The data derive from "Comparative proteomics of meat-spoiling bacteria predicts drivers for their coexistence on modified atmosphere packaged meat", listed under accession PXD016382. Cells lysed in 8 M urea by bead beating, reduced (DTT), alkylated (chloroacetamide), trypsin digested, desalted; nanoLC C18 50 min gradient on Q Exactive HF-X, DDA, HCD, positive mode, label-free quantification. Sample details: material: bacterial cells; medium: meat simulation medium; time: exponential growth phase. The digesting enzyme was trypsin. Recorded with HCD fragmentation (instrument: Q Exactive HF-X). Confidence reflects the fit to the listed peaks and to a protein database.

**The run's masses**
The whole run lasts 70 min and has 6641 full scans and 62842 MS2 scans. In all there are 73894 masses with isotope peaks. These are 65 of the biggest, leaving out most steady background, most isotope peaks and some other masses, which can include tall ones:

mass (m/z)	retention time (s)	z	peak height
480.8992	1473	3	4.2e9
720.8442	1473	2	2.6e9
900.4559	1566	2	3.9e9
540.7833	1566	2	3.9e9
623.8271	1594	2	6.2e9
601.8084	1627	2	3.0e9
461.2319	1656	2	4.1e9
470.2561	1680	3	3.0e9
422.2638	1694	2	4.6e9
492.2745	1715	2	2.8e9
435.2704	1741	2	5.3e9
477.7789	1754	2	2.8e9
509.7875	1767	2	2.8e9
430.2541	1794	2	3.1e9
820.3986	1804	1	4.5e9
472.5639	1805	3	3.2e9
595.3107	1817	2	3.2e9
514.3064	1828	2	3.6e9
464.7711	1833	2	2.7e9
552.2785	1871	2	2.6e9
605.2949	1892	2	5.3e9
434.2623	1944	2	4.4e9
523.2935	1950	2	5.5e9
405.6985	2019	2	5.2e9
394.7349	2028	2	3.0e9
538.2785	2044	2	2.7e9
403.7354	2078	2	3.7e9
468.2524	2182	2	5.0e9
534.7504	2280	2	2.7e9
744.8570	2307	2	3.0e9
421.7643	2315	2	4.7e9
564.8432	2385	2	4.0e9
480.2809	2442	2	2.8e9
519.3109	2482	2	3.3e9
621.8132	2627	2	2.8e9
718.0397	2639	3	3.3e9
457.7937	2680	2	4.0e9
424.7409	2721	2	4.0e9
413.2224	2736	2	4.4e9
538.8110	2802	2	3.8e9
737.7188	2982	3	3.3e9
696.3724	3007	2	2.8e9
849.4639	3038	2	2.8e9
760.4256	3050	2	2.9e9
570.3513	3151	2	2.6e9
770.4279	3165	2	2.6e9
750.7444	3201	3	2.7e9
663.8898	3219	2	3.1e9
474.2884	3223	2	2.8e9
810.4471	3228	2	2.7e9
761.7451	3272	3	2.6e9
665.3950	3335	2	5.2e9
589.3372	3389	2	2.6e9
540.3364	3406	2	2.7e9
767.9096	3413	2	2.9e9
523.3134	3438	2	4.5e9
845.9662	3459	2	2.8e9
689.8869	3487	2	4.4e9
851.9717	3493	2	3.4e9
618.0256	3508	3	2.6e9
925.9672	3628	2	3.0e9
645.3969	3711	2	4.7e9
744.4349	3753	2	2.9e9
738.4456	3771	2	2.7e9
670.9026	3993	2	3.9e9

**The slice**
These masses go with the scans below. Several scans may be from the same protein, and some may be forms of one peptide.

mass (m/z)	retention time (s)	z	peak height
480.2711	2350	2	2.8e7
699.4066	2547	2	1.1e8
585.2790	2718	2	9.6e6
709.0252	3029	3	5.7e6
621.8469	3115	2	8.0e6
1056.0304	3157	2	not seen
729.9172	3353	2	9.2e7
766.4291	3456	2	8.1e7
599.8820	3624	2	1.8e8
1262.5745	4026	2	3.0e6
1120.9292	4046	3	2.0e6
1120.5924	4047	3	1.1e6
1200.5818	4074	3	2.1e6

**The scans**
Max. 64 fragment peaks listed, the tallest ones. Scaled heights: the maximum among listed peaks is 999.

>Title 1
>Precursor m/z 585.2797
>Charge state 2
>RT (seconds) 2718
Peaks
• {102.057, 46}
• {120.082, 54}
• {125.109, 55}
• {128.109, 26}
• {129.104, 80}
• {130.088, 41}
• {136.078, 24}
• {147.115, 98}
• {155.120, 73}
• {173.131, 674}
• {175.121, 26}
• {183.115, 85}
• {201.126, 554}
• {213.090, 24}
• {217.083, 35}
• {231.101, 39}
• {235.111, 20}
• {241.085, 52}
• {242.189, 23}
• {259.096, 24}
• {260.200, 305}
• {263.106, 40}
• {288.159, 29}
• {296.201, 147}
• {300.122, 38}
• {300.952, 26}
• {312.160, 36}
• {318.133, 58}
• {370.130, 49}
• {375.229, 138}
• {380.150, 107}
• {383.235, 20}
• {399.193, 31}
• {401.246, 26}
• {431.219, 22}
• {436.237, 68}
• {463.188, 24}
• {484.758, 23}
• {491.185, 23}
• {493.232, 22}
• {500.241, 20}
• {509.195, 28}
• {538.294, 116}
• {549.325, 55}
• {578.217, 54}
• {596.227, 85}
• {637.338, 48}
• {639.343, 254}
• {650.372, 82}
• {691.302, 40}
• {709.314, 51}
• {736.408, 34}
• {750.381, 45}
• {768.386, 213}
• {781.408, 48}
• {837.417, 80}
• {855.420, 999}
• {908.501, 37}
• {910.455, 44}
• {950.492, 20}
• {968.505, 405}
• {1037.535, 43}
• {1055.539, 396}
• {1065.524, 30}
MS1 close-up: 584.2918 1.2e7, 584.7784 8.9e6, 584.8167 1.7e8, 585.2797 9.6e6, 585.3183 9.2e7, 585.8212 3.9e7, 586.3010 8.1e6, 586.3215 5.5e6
Likeliest peptide: EEEMTIFNR as its M+1 isotope, 80%
Labelled peaks: 175.121 = y1; 436.237 = y3; 549.325 = y4; 650.372 = y5; 781.408 = y6; 910.455 = y7; 259.096 = b2; 241.085 = b2-H2O; 370.130 = b3-H2O; 102.057 = a1; 231.101 = a2; 120.082 = imm F

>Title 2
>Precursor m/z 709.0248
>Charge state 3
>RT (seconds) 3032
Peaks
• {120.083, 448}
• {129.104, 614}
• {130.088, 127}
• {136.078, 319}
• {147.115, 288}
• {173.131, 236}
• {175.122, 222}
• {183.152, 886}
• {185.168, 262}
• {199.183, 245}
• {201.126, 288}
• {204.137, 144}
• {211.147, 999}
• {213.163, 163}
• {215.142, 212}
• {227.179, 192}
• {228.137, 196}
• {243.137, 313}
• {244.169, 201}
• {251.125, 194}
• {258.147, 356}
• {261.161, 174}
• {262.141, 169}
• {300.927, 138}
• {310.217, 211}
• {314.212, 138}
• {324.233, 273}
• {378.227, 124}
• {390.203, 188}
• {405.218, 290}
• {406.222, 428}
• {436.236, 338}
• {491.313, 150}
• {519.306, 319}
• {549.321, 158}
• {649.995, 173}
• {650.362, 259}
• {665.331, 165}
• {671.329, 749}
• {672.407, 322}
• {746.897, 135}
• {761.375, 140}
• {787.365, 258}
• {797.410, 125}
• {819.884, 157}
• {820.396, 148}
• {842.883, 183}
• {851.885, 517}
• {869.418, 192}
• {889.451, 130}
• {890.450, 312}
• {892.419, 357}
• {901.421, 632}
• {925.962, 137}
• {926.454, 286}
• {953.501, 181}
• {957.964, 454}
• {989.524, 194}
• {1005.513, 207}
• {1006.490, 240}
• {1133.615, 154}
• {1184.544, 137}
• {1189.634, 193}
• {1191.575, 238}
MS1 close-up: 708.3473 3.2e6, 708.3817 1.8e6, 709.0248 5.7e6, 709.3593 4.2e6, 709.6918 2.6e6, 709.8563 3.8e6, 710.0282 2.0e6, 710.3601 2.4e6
Likeliest peptide: LPLVEC(+57.02)TKEEEM(+15.99)TIFNR, 99%
Labelled peaks: 175.122 = y1; 436.236 = y3; 549.321 = y4; 797.410 = y6; 926.454 = y7; 1184.544 = y9; 787.365 = y12²⁺; 851.885 = y13²⁺; 901.421 = y14²⁺; 957.964 = y15²⁺; 1006.490 = y16²⁺; 671.329 = y16³⁺; 211.147 = b2; 324.233 = b3; 390.203 = y6-H2O²⁺; 819.884 = y13-CH4SO²⁺; 842.883 = y13-H2O²⁺; 869.418 = y14-CH4SO²⁺; 892.419 = y14-H2O²⁺; 925.962 = y15-CH4SO²⁺; 183.152 = a2; 185.168 = internal-LV-CO; 213.163 = internal-LV; 215.142 = internal-TI; 258.147 = internal-KE; 310.217 = internal-PLV; 120.083 = imm F

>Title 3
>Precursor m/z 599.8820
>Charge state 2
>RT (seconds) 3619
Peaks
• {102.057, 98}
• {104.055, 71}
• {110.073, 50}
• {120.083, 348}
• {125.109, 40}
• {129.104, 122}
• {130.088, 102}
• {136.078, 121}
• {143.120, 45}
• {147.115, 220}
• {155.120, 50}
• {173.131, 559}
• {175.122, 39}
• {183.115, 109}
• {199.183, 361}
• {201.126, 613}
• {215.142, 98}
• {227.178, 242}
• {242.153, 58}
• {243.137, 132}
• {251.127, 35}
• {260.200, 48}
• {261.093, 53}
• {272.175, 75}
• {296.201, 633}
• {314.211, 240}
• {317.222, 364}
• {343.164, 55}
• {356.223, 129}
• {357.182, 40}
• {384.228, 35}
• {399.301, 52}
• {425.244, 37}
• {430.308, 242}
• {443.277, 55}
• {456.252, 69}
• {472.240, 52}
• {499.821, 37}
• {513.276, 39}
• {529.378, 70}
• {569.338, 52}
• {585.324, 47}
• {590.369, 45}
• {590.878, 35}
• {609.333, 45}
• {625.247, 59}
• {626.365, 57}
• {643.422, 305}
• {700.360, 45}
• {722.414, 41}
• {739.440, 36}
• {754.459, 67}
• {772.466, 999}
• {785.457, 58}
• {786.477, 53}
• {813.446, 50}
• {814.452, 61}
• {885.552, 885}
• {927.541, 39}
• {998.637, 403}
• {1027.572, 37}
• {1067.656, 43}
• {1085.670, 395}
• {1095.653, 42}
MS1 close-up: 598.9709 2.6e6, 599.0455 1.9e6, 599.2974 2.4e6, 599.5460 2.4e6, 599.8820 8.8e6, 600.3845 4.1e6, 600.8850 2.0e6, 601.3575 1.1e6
Likeliest peptide: LSLLENVIGIK, 99%
Labelled peaks: 147.115 = y1; 260.200 = y2; 317.222 = y3; 430.308 = y4; 529.378 = y5; 643.422 = y6; 772.466 = y7; 885.552 = y8; 443.277 = y8²⁺; 998.637 = y9; 499.821 = y9²⁺; 1085.670 = y10; 201.126 = b2; 314.211 = b3; 129.104 = y1-H2O; 130.088 = y1-NH3; 754.459 = y7-H2O; 1067.656 = y10-H2O; 183.115 = b2-H2O; 296.201 = b3-H2O; 173.131 = a2; 590.878 = parent-H2O²⁺; 199.183 = internal-LL-CO; 215.142 = internal-LE-CO; 227.178 = internal-LL; 243.137 = internal-LE; 343.164 = internal-ENV; 356.223 = internal-LLE; 357.182 = internal-LEN; 384.228 = internal-NVIG; 456.252 = internal-LENV; 102.057 = imm E

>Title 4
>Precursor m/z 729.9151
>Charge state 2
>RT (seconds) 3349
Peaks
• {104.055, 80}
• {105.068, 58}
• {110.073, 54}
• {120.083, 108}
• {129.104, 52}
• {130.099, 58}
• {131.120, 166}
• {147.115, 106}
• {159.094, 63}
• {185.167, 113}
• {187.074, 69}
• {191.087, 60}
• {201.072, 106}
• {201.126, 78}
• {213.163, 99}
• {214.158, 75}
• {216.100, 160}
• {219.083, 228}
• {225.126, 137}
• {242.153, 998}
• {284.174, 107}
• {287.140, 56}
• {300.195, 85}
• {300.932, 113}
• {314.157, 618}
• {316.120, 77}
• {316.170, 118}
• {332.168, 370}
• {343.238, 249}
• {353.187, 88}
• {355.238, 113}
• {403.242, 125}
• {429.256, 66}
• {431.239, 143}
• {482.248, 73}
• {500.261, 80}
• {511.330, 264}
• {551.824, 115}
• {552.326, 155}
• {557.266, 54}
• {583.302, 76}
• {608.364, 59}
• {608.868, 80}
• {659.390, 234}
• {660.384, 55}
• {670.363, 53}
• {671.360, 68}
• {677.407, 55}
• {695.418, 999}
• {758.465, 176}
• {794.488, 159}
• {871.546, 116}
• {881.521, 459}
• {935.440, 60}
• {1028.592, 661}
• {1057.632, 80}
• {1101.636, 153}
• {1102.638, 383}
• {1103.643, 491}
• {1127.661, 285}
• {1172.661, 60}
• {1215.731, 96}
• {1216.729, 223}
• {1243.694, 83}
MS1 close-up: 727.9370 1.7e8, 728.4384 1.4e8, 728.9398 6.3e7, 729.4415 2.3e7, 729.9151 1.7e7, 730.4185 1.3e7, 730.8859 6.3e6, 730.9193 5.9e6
Likeliest peptide: MSIVFSVPSPAPVK, 99%
Labelled peaks: 147.115 = y1; 343.238 = y3; 511.330 = y5; 695.418 = y7; 794.488 = y8; 881.521 = y9; 1028.592 = y10; 1127.661 = y11; 219.083 = b2; 332.168 = b3; 431.239 = b4; 129.104 = y1-H2O; 677.407 = y7-H2O; 201.072 = b2-H2O; 314.157 = b3-H2O; 191.087 = a2; 403.242 = a4; 185.167 = internal-IV-CO; 201.126 = internal-SI; 213.163 = internal-IV; 300.195 = internal-SIV; 353.187 = internal-PSPA; 104.055 = imm M; 120.083 = imm F
Likely also present: SQADWLVGLNVTR (2+, m/z 729.90): 216.100 = b2; 287.140 = b3; 659.390 = y6; 758.465 = y7; 871.546 = y8; 1057.632 = y9; 1172.661 = y10; 1243.694 = y11

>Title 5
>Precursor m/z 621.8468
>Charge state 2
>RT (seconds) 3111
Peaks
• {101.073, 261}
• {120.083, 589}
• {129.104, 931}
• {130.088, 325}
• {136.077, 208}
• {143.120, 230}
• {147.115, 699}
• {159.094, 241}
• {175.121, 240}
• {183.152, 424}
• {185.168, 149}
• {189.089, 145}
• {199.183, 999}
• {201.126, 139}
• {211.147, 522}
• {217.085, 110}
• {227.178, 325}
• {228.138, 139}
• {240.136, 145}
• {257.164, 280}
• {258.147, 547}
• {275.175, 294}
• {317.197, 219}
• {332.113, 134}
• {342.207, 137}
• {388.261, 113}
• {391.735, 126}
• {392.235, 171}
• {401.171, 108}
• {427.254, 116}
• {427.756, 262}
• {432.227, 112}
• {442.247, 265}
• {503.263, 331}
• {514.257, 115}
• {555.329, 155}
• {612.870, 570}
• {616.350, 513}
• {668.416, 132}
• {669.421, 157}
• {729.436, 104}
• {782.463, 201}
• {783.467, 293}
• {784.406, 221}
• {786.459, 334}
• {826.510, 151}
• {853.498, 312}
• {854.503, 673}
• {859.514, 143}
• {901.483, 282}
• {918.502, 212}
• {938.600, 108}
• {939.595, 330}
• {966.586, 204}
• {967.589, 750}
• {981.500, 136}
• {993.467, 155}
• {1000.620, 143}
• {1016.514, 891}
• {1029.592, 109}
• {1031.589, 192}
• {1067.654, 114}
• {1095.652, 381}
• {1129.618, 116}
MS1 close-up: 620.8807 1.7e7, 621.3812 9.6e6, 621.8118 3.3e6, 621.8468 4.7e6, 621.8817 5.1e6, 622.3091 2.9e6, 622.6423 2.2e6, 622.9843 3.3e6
Likeliest peptide: LLDN(+0.98)GLLADAAR, 99%
Labelled peaks: 175.121 = y1; 317.197 = y3; 432.227 = y4; 503.263 = y5; 616.350 = y6; 729.436 = y7; 786.459 = y8; 901.483 = y9; 1016.514 = y10; 227.178 = b2; 342.207 = b3; 514.257 = b5; 199.183 = a2; 401.171 = internal-LDN(+0.98)G

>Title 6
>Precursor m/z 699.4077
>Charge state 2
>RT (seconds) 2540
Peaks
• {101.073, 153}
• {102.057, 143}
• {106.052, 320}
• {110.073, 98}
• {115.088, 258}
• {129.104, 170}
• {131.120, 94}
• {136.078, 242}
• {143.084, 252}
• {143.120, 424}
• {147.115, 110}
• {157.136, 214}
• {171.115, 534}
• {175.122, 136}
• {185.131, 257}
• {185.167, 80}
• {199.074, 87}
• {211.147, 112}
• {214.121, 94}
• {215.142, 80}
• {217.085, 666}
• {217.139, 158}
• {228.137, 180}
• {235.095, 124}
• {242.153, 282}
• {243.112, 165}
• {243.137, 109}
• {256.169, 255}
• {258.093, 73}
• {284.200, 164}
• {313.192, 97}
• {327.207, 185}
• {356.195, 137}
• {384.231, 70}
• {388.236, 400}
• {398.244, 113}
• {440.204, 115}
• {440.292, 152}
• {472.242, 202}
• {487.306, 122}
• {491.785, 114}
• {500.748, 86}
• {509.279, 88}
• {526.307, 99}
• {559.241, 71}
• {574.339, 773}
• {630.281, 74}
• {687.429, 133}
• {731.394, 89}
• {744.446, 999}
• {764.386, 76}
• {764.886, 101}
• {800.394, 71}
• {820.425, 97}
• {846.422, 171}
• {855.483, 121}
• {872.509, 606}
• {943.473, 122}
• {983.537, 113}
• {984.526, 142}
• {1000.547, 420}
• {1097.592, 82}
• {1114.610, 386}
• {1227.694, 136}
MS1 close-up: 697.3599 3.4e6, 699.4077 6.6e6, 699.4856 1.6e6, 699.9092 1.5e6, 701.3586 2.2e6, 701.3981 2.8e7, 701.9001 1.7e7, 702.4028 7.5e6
Likeliest peptide: AVLNQQGISVGGVR, 99%
Labelled peaks: 175.122 = y1; 388.236 = y4; 487.306 = y5; 574.339 = y6; 687.429 = y7; 744.446 = y8; 872.509 = y9; 1114.610 = y11; 1227.694 = y12; 171.115 = b2; 284.200 = b3; 398.244 = b4; 526.307 = b5; 855.483 = y9-NH3; 983.537 = y10-NH3; 491.785 = y10-H2O²⁺; 1097.592 = y11-NH3; 509.279 = b5-NH3; 143.120 = a2; 214.121 = internal-VGG; 228.137 = internal-LN; 243.112 = internal-NQ; 313.192 = internal-VGGV; 327.207 = internal-VLN; 356.195 = internal-LNQ; 101.073 = imm Q

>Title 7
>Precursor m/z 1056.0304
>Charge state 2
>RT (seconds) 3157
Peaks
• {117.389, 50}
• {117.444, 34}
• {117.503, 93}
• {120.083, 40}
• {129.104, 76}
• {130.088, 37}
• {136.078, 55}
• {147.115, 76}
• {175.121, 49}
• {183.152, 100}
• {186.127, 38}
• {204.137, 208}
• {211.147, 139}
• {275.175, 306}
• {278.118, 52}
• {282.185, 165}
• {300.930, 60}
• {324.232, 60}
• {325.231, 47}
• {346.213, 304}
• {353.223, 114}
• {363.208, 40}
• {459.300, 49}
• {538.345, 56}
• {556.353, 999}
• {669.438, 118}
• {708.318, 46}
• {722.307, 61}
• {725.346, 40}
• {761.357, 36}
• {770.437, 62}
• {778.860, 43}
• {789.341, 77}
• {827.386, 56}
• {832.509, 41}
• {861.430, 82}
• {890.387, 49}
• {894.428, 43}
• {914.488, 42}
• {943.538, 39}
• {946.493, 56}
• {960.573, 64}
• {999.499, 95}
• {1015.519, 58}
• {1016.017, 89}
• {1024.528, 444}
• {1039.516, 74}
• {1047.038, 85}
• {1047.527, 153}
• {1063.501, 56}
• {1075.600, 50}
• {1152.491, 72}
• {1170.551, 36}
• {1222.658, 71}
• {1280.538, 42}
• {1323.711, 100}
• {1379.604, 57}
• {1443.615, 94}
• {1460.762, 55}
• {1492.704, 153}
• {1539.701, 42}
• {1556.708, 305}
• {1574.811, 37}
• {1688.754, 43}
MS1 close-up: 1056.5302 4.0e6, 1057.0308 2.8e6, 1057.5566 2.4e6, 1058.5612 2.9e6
Likeliest peptide: no peptide assigned

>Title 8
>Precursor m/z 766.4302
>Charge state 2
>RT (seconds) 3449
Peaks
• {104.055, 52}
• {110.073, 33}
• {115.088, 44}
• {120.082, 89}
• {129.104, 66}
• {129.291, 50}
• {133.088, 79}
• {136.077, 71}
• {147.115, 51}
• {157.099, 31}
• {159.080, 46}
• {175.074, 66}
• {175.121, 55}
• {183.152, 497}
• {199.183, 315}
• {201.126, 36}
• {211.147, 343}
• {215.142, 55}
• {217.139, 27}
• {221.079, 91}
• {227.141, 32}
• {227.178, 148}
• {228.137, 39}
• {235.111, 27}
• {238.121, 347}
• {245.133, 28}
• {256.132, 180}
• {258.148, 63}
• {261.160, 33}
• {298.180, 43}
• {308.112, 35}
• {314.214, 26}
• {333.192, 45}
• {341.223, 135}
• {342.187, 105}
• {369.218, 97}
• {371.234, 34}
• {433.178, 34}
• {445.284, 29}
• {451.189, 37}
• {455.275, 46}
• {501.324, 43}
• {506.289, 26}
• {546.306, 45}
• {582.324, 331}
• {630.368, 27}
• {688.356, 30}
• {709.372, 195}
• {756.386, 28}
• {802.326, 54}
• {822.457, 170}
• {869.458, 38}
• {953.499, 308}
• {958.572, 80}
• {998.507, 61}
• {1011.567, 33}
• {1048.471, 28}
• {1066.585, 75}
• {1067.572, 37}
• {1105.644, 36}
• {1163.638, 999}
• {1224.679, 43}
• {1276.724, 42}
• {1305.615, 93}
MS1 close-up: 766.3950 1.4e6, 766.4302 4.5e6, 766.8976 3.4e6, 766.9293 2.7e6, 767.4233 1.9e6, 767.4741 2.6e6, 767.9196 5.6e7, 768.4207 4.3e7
Likeliest peptide: ASPLPIMIYNVSAR, 99%
Labelled peaks: 175.121 = y1; 333.192 = y3; 546.306 = y5; 709.372 = y6; 822.457 = y7; 953.499 = y8; 1066.585 = y9; 1163.638 = y10; 582.324 = y10²⁺; 1276.724 = y11; 159.080 = b2; 256.132 = b3; 369.218 = b4; 238.121 = b3-H2O; 228.137 = a3; 341.223 = a4; 183.152 = internal-PL-CO; 211.147 = internal-PL; 217.139 = internal-IM-CO; 245.133 = internal-IM; 258.148 = internal-VSA; 298.180 = internal-SPL; 342.187 = internal-PIM; 455.275 = internal-LPIM; 104.055 = imm M; 136.077 = imm Y
Likely also present: LLSGLFVHDLESSD (2+, m/z 766.39): 221.079 = y2; 227.178 = b2; 308.112 = y3; 314.214 = b3; 371.234 = b4; 802.326 = y7; 1048.471 = y9; 1224.679 = b11; 1305.615 = y12

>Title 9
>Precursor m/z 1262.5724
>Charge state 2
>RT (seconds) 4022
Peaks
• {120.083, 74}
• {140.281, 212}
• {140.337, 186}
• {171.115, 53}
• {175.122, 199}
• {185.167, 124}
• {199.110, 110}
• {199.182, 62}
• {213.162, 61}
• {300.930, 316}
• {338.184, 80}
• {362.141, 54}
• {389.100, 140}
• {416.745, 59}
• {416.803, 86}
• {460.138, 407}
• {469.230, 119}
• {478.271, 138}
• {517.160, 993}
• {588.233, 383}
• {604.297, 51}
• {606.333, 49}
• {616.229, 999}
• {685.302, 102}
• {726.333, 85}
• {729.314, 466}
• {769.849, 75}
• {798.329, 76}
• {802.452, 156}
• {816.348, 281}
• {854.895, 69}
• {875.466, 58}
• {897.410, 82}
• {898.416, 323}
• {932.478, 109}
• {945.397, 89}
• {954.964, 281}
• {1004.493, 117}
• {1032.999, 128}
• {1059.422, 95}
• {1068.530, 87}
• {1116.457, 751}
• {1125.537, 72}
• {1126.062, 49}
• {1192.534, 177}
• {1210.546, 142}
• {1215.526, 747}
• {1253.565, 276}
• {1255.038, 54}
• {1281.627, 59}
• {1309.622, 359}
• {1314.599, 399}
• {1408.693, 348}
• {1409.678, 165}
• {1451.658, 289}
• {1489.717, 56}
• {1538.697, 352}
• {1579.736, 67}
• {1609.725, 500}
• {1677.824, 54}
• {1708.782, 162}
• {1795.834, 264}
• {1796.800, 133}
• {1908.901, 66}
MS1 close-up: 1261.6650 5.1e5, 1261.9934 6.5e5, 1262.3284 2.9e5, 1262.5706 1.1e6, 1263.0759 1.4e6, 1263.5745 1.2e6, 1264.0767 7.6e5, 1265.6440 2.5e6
Likeliest peptide: C(+39.99)MGGAGVISVASHVVGNEMSEMYR, 70%
Labelled peaks: 175.122 = y1; 338.184 = y2; 469.230 = y3; 685.302 = y5; 945.397 = y7; 1059.422 = y8; 1116.457 = y9; 1215.526 = y10; 1314.599 = y11; 1451.658 = y12; 726.333 = y12²⁺; 1538.697 = y13; 769.849 = y13²⁺; 1609.725 = y14; 1795.834 = y16; 898.416 = y16²⁺; 1908.901 = y17; 954.964 = y17²⁺; 1004.493 = y18²⁺; 1032.999 = y19²⁺; 1068.530 = y20²⁺; 1125.537 = y22²⁺; 389.100 = b4; 460.138 = b5; 517.160 = b6; 616.229 = b7; 729.314 = b8; 816.348 = b9; 1210.546 = b13; 1309.622 = b14; 1408.693 = b15; 1579.736 = b17; 1708.782 = b18; 854.895 = b18²⁺; 798.329 = b9-H2O; 897.410 = b10-H2O; 1192.534 = b13-H2O; 588.233 = a7; 1281.627 = a14; 1253.565 = parent-H2O²⁺; 171.115 = internal-VA; 185.167 = internal-VI-CO; 213.162 = internal-VI

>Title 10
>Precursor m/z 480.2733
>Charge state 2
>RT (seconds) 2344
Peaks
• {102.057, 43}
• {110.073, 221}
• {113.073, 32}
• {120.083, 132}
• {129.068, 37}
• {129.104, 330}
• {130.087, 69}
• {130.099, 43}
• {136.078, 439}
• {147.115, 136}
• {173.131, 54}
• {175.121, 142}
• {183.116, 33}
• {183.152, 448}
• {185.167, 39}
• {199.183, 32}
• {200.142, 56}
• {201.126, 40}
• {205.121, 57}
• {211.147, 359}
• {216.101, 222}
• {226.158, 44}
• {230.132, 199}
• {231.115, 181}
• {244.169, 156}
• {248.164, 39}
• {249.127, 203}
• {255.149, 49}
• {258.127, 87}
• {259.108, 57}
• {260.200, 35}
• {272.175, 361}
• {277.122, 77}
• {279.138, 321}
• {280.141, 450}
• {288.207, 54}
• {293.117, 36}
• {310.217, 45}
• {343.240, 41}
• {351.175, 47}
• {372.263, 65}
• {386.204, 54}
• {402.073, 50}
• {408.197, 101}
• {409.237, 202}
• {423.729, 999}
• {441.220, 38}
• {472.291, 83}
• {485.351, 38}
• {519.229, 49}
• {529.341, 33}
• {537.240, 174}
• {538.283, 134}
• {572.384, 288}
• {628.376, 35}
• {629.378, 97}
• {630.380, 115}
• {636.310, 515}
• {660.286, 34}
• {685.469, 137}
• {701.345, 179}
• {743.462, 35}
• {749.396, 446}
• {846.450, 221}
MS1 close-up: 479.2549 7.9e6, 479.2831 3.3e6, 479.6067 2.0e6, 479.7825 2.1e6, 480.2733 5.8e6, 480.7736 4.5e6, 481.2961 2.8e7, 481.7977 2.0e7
Likeliest peptide: LPLVEC(+57.02)TK, 99%
Labelled peaks: 147.115 = y1; 248.164 = y2; 408.197 = y3; 537.240 = y4; 636.310 = y5; 749.396 = y6; 846.450 = y7; 423.729 = y7²⁺; 211.147 = b2; 129.104 = y1-H2O; 130.087 = y1-NH3; 519.229 = y4-H2O; 183.152 = a2; 310.217 = internal-PLV; 102.057 = imm E

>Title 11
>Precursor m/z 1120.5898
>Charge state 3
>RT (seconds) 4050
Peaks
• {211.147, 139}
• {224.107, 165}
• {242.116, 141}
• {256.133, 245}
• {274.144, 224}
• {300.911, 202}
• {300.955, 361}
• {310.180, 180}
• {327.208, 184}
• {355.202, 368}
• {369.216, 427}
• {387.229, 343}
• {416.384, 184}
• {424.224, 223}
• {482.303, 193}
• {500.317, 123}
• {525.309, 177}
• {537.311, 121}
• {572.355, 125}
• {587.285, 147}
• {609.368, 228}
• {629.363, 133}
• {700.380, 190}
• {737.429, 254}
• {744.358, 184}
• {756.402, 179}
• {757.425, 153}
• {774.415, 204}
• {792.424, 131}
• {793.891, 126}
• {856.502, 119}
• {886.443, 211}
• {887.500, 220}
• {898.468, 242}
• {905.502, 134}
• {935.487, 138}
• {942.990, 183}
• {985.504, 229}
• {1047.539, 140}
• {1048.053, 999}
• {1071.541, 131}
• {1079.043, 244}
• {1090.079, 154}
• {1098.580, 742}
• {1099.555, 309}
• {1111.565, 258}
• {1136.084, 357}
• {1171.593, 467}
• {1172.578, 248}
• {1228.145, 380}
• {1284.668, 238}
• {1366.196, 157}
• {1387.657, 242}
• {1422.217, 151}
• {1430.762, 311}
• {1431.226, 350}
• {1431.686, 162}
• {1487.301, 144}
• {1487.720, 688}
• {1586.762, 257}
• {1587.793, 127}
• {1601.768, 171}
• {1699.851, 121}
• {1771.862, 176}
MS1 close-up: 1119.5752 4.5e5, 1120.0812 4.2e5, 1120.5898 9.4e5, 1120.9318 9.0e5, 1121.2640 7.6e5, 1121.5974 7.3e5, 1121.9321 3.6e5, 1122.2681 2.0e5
Likeliest peptide: TATLIEYLLANGTEGLIVGGTTGESPTLSHSEK, 90%
Labelled peaks: 587.285 = y5; 700.380 = y6; 898.468 = y8; 985.504 = y9; 1487.720 = y15; 744.358 = y15²⁺; 1586.762 = y16; 793.891 = y16²⁺; 1699.851 = y17; 935.487 = y19²⁺; 1079.043 = y22²⁺; 1136.084 = y23²⁺; 1171.593 = y24²⁺; 1228.145 = y25²⁺; 1284.668 = y26²⁺; 1366.196 = y27²⁺; 274.144 = b3; 387.229 = b4; 500.317 = b5; 629.363 = b6; 792.424 = b7; 905.502 = b8; 242.116 = y4-NH3²⁺; 1422.217 = y28-NH3²⁺; 256.133 = b3-H2O; 369.216 = b4-H2O; 482.303 = b5-H2O; 774.415 = b7-H2O; 887.500 = b8-H2O

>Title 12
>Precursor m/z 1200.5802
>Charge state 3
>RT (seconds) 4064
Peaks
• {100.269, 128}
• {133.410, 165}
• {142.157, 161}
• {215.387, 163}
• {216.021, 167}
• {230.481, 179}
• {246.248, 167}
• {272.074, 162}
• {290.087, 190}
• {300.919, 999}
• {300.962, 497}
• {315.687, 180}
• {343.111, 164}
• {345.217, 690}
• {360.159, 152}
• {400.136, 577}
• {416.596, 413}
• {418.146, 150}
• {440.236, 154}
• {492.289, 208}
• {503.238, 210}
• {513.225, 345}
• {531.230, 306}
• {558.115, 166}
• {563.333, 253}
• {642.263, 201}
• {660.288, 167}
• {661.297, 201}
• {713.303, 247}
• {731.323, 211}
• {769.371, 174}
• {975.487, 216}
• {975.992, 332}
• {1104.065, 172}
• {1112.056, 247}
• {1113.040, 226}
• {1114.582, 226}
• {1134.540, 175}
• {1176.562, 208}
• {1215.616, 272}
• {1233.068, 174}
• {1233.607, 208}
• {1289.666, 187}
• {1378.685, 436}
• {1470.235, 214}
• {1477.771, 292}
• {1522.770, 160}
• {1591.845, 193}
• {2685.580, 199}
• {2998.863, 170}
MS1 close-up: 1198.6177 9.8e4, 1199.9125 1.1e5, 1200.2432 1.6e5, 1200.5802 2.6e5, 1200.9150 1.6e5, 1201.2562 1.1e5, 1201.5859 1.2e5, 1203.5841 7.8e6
Likeliest peptide: EC(+57.02)AGLEAMSAIIEGSEPDFLVYTGEDHLAFPTK as its M+2 isotope, 90%
Labelled peaks: 345.217 = y3; 492.289 = y4; 563.333 = y5; 1114.582 = y10; 1215.616 = y11; 1378.685 = y12; 1477.771 = y13; 975.487 = y17²⁺; 1112.056 = y20²⁺; 1176.562 = y21²⁺; 1289.666 = y23²⁺; 290.087 = b2; 418.146 = b4; 531.230 = b5; 731.323 = b7; 272.074 = b2-H2O; 343.111 = b3-H2O; 400.136 = b4-H2O; 513.225 = b5-H2O; 642.263 = b6-H2O; 713.303 = b7-H2O; 503.238 = a5; 360.159 = internal-PDF; 975.992 = y17²⁺ isotope

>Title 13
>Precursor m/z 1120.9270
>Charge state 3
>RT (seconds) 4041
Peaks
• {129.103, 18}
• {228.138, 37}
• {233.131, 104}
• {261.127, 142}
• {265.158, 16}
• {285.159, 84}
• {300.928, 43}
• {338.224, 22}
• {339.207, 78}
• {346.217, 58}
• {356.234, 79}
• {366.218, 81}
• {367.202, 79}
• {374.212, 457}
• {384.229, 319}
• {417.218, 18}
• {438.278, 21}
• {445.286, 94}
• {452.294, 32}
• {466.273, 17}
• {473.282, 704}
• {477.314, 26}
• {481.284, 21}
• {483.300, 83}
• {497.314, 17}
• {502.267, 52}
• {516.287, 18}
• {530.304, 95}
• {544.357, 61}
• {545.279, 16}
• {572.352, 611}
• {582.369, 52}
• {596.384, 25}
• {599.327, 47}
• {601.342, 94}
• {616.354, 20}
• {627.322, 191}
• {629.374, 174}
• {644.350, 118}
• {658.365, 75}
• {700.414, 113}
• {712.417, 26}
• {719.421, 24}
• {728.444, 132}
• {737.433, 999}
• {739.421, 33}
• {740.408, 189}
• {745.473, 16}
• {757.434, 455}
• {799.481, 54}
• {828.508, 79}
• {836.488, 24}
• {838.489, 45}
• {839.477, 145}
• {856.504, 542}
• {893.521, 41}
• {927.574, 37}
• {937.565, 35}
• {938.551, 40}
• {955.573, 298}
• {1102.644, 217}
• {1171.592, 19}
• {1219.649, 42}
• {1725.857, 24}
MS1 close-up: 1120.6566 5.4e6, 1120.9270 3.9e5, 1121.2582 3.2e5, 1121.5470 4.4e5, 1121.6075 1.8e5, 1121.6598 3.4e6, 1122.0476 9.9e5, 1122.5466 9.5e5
Likeliest peptide: TATLIEYLLANGTEGLIVGGTTGESPTLSHSEK as its M+1 isotope, 25%
Labelled peaks: 1171.592 = y24²⁺; 129.103 = y1-H2O

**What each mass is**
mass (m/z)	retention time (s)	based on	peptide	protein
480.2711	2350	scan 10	LPLVEC(+57.02)TK	dapA
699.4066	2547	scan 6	AVLNQQGISVGGVR	dapA
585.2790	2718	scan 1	EEEMTIFNR as its M+1 isotope (uncertain)	dapA, if the peptide is right
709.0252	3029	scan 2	LPLVEC(+57.02)TKEEEM(+15.99)TIFNR	dapA
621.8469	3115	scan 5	LLDN(+0.98)GLLADAAR	dapA
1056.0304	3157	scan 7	unassigned	-
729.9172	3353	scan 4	MSIVFSVPSPAPVK	dapA
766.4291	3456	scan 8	ASPLPIMIYNVSAR	dapA
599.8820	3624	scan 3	LSLLENVIGIK	dapA
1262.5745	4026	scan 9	C(+39.99)MGGAGVISVASHVVGNEMSEMYR (uncertain)	dapA, if the peptide is right
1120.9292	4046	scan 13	TATLIEYLLANGTEGLIVGGTTGESPTLSHSEK as its M+1 isotope (only a guess)	dapA, if the peptide is right
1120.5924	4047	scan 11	TATLIEYLLANGTEGLIVGGTTGESPTLSHSEK	dapA
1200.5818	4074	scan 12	EC(+57.02)AGLEAMSAIIEGSEPDFLVYTGEDHLAFPTK as its M+2 isotope	dapA

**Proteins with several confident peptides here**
- Scans 2, 3, 4, 5, 6, 8, 10, 11 and 12: 9 peptides of 4-hydroxy-tetrahydrodipicolinate synthase (dapA, A0AAW9JYF3). These scans cover residues 27-59, 129-142, 155-198, 223-234 and 243-287 of its 292 residues. Scans 1, 9 and 13 may belong here too.